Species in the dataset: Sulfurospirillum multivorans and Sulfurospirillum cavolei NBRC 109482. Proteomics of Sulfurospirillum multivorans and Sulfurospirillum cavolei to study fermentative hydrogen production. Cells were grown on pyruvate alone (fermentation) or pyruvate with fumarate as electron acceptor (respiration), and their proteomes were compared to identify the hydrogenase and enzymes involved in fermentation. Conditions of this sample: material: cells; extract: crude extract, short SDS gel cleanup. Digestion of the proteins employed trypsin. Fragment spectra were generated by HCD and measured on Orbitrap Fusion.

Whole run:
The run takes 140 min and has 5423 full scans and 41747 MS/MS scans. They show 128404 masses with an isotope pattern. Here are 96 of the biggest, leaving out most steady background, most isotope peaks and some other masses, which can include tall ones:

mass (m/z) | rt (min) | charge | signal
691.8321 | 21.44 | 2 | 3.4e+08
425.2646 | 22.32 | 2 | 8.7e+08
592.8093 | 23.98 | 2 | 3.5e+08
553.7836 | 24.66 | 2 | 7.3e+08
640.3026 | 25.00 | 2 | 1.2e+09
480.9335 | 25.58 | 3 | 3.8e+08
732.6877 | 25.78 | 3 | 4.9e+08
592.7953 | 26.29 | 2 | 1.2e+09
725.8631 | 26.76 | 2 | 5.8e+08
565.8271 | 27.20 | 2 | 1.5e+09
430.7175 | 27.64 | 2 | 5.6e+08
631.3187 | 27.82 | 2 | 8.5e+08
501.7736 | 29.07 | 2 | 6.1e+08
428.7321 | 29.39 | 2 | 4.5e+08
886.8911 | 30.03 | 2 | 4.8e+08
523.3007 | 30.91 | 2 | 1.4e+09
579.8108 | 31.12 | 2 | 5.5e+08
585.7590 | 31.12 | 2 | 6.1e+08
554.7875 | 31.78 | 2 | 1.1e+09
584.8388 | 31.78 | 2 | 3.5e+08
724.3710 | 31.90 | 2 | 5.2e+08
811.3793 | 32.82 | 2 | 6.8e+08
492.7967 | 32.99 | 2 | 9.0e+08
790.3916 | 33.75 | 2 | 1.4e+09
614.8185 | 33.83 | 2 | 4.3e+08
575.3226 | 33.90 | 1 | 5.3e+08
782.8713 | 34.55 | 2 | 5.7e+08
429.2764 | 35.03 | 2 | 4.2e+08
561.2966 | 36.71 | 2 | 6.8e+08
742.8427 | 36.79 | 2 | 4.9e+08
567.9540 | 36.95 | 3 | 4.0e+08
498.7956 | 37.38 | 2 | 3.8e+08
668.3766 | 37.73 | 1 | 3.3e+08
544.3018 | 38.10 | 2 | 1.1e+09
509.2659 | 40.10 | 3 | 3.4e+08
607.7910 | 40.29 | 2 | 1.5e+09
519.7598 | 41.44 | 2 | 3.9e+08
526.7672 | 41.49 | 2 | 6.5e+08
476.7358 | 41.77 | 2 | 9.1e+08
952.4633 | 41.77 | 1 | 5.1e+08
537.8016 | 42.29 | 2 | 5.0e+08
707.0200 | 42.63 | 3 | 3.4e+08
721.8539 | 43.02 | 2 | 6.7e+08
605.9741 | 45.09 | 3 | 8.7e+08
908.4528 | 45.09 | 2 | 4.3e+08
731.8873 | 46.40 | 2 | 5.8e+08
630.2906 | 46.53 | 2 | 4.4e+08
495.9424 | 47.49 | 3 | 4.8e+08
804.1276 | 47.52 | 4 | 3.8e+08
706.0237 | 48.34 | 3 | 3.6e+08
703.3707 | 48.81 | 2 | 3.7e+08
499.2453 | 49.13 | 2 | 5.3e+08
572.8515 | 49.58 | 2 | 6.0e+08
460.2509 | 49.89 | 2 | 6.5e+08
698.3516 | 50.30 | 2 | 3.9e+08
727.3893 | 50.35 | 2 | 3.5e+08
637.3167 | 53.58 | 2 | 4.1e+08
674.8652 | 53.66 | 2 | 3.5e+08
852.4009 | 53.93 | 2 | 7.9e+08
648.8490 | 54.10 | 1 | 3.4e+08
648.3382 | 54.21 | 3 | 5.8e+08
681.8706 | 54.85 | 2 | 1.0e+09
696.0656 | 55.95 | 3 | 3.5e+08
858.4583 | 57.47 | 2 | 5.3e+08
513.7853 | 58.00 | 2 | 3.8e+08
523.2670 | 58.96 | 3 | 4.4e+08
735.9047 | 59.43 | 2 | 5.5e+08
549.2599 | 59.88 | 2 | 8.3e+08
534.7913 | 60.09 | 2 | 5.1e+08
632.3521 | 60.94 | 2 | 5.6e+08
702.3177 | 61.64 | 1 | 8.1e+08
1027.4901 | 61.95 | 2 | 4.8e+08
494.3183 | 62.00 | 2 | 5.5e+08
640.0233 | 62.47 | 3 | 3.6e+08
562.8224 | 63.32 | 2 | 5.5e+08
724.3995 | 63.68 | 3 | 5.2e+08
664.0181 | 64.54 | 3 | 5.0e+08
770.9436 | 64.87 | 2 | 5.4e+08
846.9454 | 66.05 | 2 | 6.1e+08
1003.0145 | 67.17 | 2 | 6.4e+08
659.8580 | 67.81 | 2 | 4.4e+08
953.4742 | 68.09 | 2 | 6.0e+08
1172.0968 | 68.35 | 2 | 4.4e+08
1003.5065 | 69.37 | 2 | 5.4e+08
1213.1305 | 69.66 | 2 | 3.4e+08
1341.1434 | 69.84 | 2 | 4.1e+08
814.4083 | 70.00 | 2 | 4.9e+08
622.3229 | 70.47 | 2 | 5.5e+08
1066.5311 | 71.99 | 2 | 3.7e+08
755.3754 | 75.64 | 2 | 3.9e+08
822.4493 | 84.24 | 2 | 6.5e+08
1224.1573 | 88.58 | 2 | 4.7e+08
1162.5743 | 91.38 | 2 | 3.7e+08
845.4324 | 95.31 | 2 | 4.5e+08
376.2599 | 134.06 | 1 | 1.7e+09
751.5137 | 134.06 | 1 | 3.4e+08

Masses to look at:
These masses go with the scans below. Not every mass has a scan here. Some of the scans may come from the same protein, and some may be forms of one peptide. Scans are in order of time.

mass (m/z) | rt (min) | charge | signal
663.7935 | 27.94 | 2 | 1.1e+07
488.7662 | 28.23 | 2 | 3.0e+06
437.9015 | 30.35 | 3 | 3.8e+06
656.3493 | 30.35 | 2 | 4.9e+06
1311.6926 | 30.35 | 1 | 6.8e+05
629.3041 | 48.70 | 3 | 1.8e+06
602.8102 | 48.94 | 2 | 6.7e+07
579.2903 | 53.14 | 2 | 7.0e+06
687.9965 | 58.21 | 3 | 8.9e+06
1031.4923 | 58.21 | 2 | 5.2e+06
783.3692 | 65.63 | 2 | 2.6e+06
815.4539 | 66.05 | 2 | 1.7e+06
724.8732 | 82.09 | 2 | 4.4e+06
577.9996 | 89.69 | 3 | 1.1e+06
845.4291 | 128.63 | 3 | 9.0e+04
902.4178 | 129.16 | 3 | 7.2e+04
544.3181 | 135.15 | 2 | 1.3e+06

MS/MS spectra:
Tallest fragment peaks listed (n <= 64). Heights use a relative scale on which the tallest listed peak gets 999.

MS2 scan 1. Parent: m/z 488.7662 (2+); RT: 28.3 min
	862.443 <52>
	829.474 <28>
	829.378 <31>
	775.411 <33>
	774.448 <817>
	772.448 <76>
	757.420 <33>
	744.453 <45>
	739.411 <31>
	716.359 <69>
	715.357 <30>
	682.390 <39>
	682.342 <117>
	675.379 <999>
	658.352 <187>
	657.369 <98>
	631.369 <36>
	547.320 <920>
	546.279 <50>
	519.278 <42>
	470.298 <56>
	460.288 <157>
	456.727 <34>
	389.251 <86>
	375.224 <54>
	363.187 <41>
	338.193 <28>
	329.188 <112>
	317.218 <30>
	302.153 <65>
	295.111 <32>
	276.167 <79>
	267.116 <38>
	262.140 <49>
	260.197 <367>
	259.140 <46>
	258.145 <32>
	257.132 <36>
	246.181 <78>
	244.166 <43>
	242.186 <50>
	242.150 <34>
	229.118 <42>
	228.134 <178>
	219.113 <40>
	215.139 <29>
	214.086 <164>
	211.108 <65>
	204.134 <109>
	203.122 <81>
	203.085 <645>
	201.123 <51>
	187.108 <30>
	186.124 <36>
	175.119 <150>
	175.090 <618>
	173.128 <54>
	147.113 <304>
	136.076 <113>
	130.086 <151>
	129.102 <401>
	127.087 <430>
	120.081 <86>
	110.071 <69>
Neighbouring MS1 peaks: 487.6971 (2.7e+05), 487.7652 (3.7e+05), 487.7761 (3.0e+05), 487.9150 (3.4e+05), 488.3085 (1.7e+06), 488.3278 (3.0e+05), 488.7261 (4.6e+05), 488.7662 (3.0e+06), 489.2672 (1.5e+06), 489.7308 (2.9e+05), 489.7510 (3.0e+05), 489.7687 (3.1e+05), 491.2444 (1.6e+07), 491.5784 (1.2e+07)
Top hit: AMVQSALTR
Reliability: near certain, 99%
From: MEMO1 family protein SMUL_0069 (SMUL_0069, A0AA86AIV1)
Fragment annotation: y6 = 675.379, y5 = 547.320, y7 = 774.448, b2 = 203.085, a2 = 175.090, y6-NH3 = 658.352, internal VQ = 228.134, y4 = 460.288, y1 = 175.119, y6-H2O++ = 329.188, y6-H2O = 657.369, y3 = 389.251, y2 = 276.167, b3 = 302.153, y2-NH3 = 259.140, y7-NH3 = 757.420, internal LT = 215.139, y6++ = 338.193
Probable co-eluting peptide: FM[+15.9949]YGVSEK (2+, m/z 488.73): y1 = 147.113, b2 = 295.111, y3 = 363.187, y5 = 519.278, y6 = 682.342, y7 = 829.378

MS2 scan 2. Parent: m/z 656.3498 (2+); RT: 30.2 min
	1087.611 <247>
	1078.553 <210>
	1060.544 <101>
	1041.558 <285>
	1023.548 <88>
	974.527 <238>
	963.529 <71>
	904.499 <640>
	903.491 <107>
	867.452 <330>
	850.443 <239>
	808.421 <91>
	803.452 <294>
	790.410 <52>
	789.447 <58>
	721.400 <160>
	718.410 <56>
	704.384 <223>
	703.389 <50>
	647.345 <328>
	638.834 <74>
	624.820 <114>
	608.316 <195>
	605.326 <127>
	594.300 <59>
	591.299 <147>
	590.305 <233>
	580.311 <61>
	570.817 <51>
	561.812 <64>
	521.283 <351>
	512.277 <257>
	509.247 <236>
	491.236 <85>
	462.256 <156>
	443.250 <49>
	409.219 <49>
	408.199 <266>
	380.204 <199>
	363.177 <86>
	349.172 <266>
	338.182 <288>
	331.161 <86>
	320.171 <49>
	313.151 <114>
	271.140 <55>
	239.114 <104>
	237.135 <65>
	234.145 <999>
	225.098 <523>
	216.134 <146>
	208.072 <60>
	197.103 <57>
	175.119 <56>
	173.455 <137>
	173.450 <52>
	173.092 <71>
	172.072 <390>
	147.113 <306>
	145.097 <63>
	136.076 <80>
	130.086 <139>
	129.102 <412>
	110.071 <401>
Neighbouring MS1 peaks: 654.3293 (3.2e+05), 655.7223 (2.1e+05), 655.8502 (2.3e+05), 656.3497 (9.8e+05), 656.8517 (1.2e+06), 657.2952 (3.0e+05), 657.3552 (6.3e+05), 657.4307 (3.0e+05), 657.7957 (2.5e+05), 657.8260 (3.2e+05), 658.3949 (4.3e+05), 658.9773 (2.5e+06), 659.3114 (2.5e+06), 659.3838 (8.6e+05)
Top hit: GNVHTVIEIDSK
Reliability: near certain, 99%
From: NADPH-dependent 7-cyano-7-deazaguanine reductase (queF, A0AA86AIZ1)
Fragment annotation: y2 = 234.145, y8 = 904.499, y1-H2O = 129.102, imm(H) = 110.071, b2 = 172.072, y9++ = 521.283, precursor-H2O++ = 647.345, y1 = 147.113, y7 = 803.452, internal VHT = 338.182, y9 = 1041.558, b4 = 408.199, y3 = 349.172, y9-H2O++ = 512.277, b8 = 850.443, b5 = 509.247, b6-H2O = 590.305, y6 = 704.384, b10 = 1078.553, a4 = 380.204, b6 = 608.316, b7 = 721.400, y4 = 462.256, y5 = 591.299, y2-H2O = 216.134, y1-NH3 = 130.086, internal HT = 239.114, b10-H2O = 1060.544, y9-H2O = 1023.548, y3-H2O = 331.161, b5-H2O = 491.236, b9 = 963.529, internal VH = 237.135, y10-H2O++ = 561.812, b3 = 271.140, y10++ = 570.817, b7-H2O = 703.389, internal VHT-H2O = 320.171, internal TVIE = 443.250

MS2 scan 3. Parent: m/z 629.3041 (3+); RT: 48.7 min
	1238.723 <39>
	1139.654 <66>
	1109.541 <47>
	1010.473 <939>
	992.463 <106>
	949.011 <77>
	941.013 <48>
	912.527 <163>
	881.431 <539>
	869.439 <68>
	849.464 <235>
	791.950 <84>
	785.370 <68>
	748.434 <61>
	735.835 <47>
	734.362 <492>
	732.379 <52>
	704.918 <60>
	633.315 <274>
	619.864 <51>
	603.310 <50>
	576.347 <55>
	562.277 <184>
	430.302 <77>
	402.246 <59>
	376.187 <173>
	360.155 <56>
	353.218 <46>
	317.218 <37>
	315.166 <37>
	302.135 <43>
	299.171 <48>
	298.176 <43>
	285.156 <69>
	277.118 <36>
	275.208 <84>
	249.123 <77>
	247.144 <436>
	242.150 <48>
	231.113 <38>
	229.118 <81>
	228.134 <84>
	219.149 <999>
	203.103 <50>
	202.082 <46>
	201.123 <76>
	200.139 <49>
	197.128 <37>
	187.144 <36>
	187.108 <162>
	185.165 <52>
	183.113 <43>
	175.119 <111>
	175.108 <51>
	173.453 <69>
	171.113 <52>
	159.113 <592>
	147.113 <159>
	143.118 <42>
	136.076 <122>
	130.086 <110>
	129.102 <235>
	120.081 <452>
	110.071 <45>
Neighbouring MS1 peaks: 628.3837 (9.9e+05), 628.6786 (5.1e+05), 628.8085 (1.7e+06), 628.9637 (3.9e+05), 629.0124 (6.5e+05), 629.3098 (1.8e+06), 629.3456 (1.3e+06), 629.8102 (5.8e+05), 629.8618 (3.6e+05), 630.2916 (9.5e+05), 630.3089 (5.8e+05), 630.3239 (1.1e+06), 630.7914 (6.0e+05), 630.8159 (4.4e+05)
Top hit: unassigned

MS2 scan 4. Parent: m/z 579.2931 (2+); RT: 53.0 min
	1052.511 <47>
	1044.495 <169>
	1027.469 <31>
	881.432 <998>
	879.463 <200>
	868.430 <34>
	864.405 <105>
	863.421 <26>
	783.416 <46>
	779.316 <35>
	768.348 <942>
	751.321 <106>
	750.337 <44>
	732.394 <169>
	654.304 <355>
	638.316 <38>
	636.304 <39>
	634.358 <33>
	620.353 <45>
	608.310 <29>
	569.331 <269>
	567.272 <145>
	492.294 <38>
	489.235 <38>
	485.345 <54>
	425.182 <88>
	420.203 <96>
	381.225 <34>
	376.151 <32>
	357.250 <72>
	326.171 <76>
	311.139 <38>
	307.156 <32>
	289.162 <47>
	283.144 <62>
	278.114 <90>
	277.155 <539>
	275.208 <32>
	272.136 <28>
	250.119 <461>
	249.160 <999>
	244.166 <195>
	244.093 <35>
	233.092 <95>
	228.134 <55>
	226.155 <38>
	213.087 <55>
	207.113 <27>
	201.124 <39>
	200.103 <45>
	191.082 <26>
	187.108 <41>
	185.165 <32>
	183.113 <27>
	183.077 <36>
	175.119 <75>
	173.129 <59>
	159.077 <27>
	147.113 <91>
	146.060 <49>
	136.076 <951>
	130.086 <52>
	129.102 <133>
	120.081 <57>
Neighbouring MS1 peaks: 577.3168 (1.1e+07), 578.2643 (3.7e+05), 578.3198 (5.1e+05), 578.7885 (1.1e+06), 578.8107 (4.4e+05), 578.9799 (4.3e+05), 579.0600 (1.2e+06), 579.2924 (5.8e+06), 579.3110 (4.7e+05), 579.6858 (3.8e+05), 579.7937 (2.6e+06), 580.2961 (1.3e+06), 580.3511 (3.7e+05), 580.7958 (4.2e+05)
Top hit: LYINSFMNR
Reliability: near certain, 99%
From: NADPH-dependent 7-cyano-7-deazaguanine reductase (queF, A0AA86AIZ1)
Fragment annotation: a2 = 249.160, y7 = 881.432, imm(Y) = 136.076, y6 = 768.348, b2 = 277.155, y5 = 654.304, y8 = 1044.495, y4 = 567.272, y6-NH3 = 751.321, y7-NH3 = 864.405, y3 = 420.203, y1 = 175.119, imm(F) = 120.081, internal IN = 228.134, y2 = 289.162, y6-H2O = 750.337, y8-NH3 = 1027.469, y2-NH3 = 272.136, y7-H2O = 863.421
Probable co-eluting peptide: NYFYPDLPK (2+, m/z 578.79): y1 = 147.113, y2 = 244.166, b2 = 278.114, y3 = 357.250, b3 = 425.182, y5 = 569.331, y6 = 732.394, y7 = 879.463

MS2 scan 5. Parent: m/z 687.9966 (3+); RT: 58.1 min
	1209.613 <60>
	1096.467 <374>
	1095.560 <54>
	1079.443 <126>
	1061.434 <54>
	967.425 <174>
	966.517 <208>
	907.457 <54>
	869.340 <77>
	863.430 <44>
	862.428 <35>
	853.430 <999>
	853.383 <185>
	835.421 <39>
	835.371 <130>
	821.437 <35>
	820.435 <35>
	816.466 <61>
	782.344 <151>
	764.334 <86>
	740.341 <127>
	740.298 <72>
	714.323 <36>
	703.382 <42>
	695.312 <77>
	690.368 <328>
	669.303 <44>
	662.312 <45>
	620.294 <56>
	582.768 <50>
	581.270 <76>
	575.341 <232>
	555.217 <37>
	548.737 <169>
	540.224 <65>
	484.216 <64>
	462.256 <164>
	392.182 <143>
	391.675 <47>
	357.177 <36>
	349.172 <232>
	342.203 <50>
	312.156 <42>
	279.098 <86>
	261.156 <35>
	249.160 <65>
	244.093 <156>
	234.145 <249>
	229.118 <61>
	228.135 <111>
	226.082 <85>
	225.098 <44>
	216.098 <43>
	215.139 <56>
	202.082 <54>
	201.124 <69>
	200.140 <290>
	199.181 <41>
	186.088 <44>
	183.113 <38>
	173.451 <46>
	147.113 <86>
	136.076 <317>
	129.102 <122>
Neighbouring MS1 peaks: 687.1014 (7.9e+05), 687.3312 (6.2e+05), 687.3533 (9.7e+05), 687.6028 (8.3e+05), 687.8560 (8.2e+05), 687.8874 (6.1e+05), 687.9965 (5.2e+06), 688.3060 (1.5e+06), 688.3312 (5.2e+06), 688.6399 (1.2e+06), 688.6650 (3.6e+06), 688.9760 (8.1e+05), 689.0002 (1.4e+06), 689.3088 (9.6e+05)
Top hit: NISHENSANEIYDLLDSK
Reliability: near certain, 99%
From: NADPH-dependent 7-cyano-7-deazaguanine reductase (queF, A0AA86AIZ1)
Fragment annotation: y7 = 853.430, b10 = 1096.467, y6 = 690.368, imm(Y) = 136.076, a2 = 200.140, y2 = 234.145, y5 = 575.341, y3 = 349.172, y8 = 966.517, b8 = 853.383, b9 = 967.425, b10++ = 548.737, y4 = 462.256, internal EN = 244.093, b7 = 782.344, internal IYD = 392.182, b8-H2O = 835.371, b10-NH3 = 1079.443, y1-H2O = 129.102, b2 = 228.135, internal YD = 279.098, b7-H2O = 764.334, y1 = 147.113, internal EN-H2O = 226.082, b6 = 695.312, b5 = 581.270, internal IS = 201.124, b10-NH3++ = 540.224, b9++ = 484.216, internal DL = 229.118, y9 = 1095.560, internal NS = 202.082, internal DLL = 342.203, b7++ = 391.675, internal AN = 186.088, internal SH = 225.098, internal EN-CO = 216.098, y7-H2O = 835.421, internal IS-H2O = 183.113, internal NEI = 357.177

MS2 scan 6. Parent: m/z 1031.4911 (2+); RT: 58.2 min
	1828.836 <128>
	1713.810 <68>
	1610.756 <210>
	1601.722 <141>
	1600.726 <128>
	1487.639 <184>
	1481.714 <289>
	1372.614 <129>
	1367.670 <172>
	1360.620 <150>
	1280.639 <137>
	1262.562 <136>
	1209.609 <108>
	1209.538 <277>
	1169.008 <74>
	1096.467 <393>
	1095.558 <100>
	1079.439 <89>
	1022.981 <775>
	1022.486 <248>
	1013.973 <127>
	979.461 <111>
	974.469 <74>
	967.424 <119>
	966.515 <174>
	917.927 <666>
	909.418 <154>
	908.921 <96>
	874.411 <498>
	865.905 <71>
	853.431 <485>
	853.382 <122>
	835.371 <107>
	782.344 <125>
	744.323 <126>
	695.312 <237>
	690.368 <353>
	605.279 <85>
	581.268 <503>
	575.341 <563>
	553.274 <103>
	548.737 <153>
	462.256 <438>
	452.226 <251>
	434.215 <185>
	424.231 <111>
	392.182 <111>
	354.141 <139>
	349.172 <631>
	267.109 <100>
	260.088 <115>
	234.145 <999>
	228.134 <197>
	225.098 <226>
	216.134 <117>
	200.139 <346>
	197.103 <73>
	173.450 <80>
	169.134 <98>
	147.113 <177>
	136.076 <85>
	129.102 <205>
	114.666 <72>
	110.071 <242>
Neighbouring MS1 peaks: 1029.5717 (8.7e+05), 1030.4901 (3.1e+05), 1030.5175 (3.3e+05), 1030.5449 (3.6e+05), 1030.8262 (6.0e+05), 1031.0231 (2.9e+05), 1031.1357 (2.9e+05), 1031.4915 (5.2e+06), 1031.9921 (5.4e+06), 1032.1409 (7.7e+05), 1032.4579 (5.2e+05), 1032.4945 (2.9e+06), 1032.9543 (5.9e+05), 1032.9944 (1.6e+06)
The same neutral mass as scan 5, at another charge and at about the same time. Shared peaks include scan 5's y2, y3, y4, y5, y6, y7, y8 and y9.
Top hit: NISHENSANEIYDLLDSK
Reliability: near certain, 99%
From: NADPH-dependent 7-cyano-7-deazaguanine reductase (queF, A0AA86AIZ1)
Fragment annotation: y2 = 234.145, precursor-NH3++ = 1022.981, y16++ = 917.927, y3 = 349.172, y5 = 575.341, b5 = 581.268, y15++ = 874.411, y7 = 853.431, y4 = 462.256, b10 = 1096.467, y6 = 690.368, a2 = 200.139, y13 = 1481.714, b4 = 452.226, precursor-H2O++ = 1022.486, imm(H) = 110.071, b6 = 695.312, internal SH = 225.098, y14 = 1610.756, y1-H2O = 129.102, b2 = 228.134, b4-H2O = 434.215, b13 = 1487.639, y1 = 147.113, y8 = 966.515, y12 = 1367.670, y16-NH3++ = 909.418, b10++ = 548.737, b14 iso1 = 1601.722, internal SHE = 354.141, y11 = 1280.639, b12 = 1372.614, b14 = 1600.726, b16 = 1828.836, b13++ = 744.323, b7 = 782.344, b8 = 853.382, b9 = 967.424, y2-H2O = 216.134, internal IYD = 392.182, a4 = 424.231, y10 = 1209.609, b8-H2O = 835.371, a5 = 553.274, y9 = 1095.558, internal HE = 267.109, y16-H2O++ = 908.921, b10-NH3 = 1079.439, b11++ = 605.279, imm(Y) = 136.076, y17++ = 974.469, internal SH-CO = 197.103, y15-NH3++ = 865.905, b15 = 1713.810

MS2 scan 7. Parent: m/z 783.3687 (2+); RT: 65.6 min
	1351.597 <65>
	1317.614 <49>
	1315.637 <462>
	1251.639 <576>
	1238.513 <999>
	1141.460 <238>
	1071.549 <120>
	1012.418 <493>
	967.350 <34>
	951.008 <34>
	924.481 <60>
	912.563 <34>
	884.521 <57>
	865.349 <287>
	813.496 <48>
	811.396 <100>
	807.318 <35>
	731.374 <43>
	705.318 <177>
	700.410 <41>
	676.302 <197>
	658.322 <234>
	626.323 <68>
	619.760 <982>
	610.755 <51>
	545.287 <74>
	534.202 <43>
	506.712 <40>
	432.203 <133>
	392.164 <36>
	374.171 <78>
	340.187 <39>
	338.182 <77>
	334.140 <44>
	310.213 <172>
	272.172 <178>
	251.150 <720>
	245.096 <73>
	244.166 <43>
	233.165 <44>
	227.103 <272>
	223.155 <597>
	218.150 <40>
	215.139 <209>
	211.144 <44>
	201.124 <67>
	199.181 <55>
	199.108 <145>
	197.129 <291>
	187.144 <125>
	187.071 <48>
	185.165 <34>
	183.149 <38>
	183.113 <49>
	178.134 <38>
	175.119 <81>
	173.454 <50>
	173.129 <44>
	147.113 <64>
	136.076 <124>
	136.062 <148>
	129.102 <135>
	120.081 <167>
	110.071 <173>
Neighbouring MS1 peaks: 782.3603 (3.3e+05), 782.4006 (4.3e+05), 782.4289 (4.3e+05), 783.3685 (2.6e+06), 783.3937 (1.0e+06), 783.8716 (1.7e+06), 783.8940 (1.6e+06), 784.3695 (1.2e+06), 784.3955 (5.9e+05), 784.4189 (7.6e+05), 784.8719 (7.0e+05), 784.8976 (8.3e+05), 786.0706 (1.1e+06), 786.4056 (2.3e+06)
Top hit: LTLPEFC[+57.0215]C[+57.0215]LC[+57.0215]PR
Reliability: near certain, 99%
From: NADPH-dependent 7-cyano-7-deazaguanine reductase (queF, A0AA86AIZ1)
Fragment annotation: y9 = 1238.513, y9++ = 619.760, y7 = 1012.418, b2-H2O = 197.129, y6 = 865.349, internal PE = 227.103, y8 = 1141.460, b2 = 215.139, y10++ = 676.302, y2 = 272.172, y5 = 705.318, b3-H2O = 310.213, imm(F) = 120.081, internal PE-CO = 199.108, y3 = 432.203, a2 = 187.144, y1 = 175.119, internal PEF = 374.171, y4 = 545.287, y10 = 1351.597, y9-H2O++ = 610.755, internal LP = 211.144, internal PEFC[+57.0215] = 534.202, y7++ = 506.712, internal LPE = 340.187, internal LP-CO = 183.149, internal PEFC[+57.0215]C[+57.0215]L = 807.318
Probable co-eluting peptide: HLPM[+15.9949]FLSGLSEYR (2+, m/z 783.39): b2 = 251.150, y2 = 338.182, y7 = 811.396, y8 = 924.481, y9 = 1071.549, y11 = 1315.637

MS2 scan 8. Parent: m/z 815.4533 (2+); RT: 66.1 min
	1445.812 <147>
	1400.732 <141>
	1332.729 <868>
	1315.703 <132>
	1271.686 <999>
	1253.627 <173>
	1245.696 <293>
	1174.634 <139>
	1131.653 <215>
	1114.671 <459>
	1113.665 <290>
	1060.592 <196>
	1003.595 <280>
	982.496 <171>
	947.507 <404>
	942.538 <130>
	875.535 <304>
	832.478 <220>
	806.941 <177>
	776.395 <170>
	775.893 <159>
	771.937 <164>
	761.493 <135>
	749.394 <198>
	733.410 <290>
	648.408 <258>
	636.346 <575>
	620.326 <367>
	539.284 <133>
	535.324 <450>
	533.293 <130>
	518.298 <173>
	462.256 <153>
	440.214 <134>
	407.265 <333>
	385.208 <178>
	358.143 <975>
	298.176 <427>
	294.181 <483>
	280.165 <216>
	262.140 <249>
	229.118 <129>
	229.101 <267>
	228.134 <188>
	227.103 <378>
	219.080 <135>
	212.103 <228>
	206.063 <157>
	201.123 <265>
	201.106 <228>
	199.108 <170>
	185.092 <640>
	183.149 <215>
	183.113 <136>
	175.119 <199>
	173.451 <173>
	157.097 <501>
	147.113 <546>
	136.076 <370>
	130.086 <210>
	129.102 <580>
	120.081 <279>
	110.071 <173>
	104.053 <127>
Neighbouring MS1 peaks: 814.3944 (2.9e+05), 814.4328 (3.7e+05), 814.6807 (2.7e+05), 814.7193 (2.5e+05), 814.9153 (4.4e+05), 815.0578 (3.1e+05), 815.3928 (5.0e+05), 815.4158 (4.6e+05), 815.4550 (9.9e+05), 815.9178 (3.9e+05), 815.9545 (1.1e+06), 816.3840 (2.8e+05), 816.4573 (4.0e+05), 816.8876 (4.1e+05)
Top hit: SPISNQQNLIQLFK
Reliability: near certain, 99%
From: Uncharacterized protein (SMUL_2003, A0AA86API3)
Fragment annotation: y11 = 1332.729, b2 = 185.092, y1-H2O = 129.102, y1 = 147.113, a2 = 157.097, y2 = 294.181, y4 = 535.324, b3 = 298.176, y3 = 407.265, y7 = 875.535, y10 = 1245.696, y8 = 1003.595, imm(F) = 120.081, internal IS = 201.123, y5 = 648.408, b3-H2O = 280.165, y9 = 1131.653, y1-NH3 = 130.086, internal NL = 228.134, b4 = 385.208, precursor-NH3++ = 806.941, y4-NH3 = 518.298, b9 = 982.496, y13++ = 771.937, y12 = 1445.812, internal IS-H2O = 183.113, y6 = 761.493, y11-NH3 = 1315.703

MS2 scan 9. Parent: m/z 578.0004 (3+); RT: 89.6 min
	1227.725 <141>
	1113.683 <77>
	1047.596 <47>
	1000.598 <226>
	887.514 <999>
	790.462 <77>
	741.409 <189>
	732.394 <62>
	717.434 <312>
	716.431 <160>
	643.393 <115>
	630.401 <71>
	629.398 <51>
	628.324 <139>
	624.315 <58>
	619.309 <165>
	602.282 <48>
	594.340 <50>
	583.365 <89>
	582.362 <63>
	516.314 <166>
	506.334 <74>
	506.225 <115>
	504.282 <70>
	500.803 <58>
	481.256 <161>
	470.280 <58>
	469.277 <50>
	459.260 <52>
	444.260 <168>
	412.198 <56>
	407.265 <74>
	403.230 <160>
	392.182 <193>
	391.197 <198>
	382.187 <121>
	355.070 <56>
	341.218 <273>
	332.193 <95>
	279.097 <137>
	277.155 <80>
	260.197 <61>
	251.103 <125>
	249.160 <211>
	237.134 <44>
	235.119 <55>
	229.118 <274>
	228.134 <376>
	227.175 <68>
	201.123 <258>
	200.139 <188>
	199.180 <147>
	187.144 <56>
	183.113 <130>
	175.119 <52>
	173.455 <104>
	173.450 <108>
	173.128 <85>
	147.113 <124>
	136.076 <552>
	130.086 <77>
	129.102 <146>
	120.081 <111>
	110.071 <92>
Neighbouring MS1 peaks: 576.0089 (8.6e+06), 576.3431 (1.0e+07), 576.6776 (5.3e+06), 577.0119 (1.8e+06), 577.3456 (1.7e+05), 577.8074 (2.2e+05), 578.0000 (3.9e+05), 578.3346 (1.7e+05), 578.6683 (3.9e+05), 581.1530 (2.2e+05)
Top hit: IDYINLLPFHVFLK
Reliability: near certain, 99%
From: Chorismate dehydratase (mqnA, A0AA86DZH1)
Fragment annotation: y7 = 887.514, imm(Y) = 136.076, internal IN = 228.134, b2 = 229.118, internal INL = 341.218, a2 = 201.123, y8 = 1000.598, internal YI-CO = 249.160, internal YIN = 391.197, b3 = 392.182, internal PFHVFL = 741.409, internal IN-CO = 200.139, y7++ = 444.260, b5 = 619.309, internal PFHV = 481.256, internal LL-CO = 199.180, y1-H2O = 129.102, y10 = 1227.725, internal PFHVF = 628.324, internal DY = 279.097, internal DY-CO = 251.103, y1 = 147.113, internal PFH = 382.187, y5 = 643.393, internal DYIN = 506.225, imm(F) = 120.081, imm(H) = 110.071, internal YI = 277.155, y1-NH3 = 130.086, y6 = 790.462, y9 = 1113.683, y4 = 506.334, y3 = 407.265, internal YINL = 504.282, internal LL = 227.175, b6 = 732.394, y2 = 260.197, y8++ = 500.803, b5-NH3 = 602.282, internal HV = 237.134

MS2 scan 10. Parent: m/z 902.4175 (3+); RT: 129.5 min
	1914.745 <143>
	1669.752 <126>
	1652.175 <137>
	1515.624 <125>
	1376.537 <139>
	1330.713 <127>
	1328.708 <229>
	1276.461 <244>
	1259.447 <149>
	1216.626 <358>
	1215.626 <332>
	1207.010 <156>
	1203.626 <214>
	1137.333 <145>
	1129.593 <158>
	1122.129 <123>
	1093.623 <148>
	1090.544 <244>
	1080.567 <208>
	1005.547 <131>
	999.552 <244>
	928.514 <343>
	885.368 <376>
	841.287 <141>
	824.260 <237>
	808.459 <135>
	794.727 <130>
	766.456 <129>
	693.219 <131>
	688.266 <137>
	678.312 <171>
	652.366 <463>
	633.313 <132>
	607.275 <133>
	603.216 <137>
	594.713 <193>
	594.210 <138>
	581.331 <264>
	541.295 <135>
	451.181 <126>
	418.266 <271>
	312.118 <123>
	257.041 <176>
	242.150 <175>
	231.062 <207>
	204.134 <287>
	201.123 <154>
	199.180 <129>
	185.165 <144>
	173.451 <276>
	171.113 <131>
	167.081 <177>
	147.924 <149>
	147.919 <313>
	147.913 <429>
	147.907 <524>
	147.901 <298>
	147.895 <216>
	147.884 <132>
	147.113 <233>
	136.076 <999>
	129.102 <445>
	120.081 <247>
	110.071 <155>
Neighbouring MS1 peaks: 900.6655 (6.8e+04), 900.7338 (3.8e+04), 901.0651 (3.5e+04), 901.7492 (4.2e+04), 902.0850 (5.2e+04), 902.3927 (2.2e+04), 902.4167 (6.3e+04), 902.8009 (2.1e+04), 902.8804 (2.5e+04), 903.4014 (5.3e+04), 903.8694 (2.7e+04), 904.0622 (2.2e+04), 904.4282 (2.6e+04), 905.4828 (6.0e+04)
Top hit: no confident match

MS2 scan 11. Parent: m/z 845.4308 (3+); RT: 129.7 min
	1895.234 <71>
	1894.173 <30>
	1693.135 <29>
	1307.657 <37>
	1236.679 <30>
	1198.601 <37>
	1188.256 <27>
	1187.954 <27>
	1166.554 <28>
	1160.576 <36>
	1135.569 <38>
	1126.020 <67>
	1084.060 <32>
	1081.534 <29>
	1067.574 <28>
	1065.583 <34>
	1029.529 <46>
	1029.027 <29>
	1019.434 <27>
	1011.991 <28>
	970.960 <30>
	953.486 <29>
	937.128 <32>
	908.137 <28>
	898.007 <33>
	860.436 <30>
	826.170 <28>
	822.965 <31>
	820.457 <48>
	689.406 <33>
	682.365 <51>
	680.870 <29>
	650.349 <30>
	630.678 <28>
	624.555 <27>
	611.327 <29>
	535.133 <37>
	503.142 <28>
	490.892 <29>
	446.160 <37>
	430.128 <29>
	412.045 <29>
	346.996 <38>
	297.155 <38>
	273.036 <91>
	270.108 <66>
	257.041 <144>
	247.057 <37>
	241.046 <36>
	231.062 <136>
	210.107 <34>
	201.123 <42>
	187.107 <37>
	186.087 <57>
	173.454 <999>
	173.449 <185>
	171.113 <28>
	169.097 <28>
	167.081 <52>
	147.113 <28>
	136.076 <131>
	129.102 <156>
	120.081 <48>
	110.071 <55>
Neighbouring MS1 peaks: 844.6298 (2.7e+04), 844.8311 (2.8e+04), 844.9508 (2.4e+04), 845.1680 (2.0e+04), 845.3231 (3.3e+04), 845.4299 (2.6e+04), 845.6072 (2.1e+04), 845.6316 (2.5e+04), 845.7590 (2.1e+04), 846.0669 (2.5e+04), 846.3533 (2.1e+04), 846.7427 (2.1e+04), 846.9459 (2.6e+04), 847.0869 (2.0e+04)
Top hit: unassigned

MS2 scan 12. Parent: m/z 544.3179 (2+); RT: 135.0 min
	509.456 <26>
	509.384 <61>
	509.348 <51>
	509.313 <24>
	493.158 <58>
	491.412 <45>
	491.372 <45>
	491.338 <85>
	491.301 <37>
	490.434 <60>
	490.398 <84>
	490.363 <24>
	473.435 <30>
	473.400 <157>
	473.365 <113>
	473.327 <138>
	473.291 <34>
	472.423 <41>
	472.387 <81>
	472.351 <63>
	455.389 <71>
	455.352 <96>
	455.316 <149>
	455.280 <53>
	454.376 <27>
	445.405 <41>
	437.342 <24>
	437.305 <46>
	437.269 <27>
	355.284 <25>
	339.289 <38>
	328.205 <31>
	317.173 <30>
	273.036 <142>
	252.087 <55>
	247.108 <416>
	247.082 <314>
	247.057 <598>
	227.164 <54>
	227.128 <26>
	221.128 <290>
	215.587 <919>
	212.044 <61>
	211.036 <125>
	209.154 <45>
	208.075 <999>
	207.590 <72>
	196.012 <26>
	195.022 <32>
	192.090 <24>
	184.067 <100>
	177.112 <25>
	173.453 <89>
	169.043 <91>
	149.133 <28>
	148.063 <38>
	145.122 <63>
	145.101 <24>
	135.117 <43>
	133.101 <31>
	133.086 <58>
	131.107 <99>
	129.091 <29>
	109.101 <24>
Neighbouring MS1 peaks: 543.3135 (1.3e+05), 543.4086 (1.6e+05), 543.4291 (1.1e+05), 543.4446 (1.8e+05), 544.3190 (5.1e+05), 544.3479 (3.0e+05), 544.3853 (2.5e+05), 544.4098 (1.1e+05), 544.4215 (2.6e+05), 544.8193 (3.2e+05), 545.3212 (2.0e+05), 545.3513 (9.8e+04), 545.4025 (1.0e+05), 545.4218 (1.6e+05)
Top hit: no reliable match

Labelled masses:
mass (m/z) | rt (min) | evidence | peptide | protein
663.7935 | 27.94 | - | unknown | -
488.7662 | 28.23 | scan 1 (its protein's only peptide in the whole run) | AMVQSALTR | MEMO1 family protein SMUL_0069 (A0AA86AIV1) (rests on one peptide)
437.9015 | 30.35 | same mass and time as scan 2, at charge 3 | GNVHTVIEIDSK | queF
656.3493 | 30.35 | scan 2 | GNVHTVIEIDSK | queF
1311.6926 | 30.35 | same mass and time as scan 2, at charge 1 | GNVHTVIEIDSK | queF
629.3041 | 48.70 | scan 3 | unknown | -
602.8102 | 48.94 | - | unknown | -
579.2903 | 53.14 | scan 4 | LYINSFMNR | queF
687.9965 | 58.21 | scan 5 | NISHENSANEIYDLLDSK | queF
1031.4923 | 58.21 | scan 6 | NISHENSANEIYDLLDSK | queF
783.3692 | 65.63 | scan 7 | LTLPEFC[+57.0215]C[+57.0215]LC[+57.0215]PR | queF
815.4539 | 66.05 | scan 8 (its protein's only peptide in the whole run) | SPISNQQNLIQLFK | Uncharacterized protein (A0AA86API3) (rests on one peptide)
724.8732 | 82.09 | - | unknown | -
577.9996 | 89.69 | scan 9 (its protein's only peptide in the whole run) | IDYINLLPFHVFLK | mqnA (rests on one peptide)
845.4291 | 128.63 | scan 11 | unknown | -
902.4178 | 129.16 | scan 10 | unknown | -
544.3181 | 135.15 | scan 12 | unknown | -

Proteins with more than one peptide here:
- Scans 2, 4, 5, 6 and 7: 4 peptides of NADPH-dependent 7-cyano-7-deazaguanine reductase (queF, A0AA86AIZ1). These scans cover residues 32-43, 70-96 and 112-123 of its 131 residues.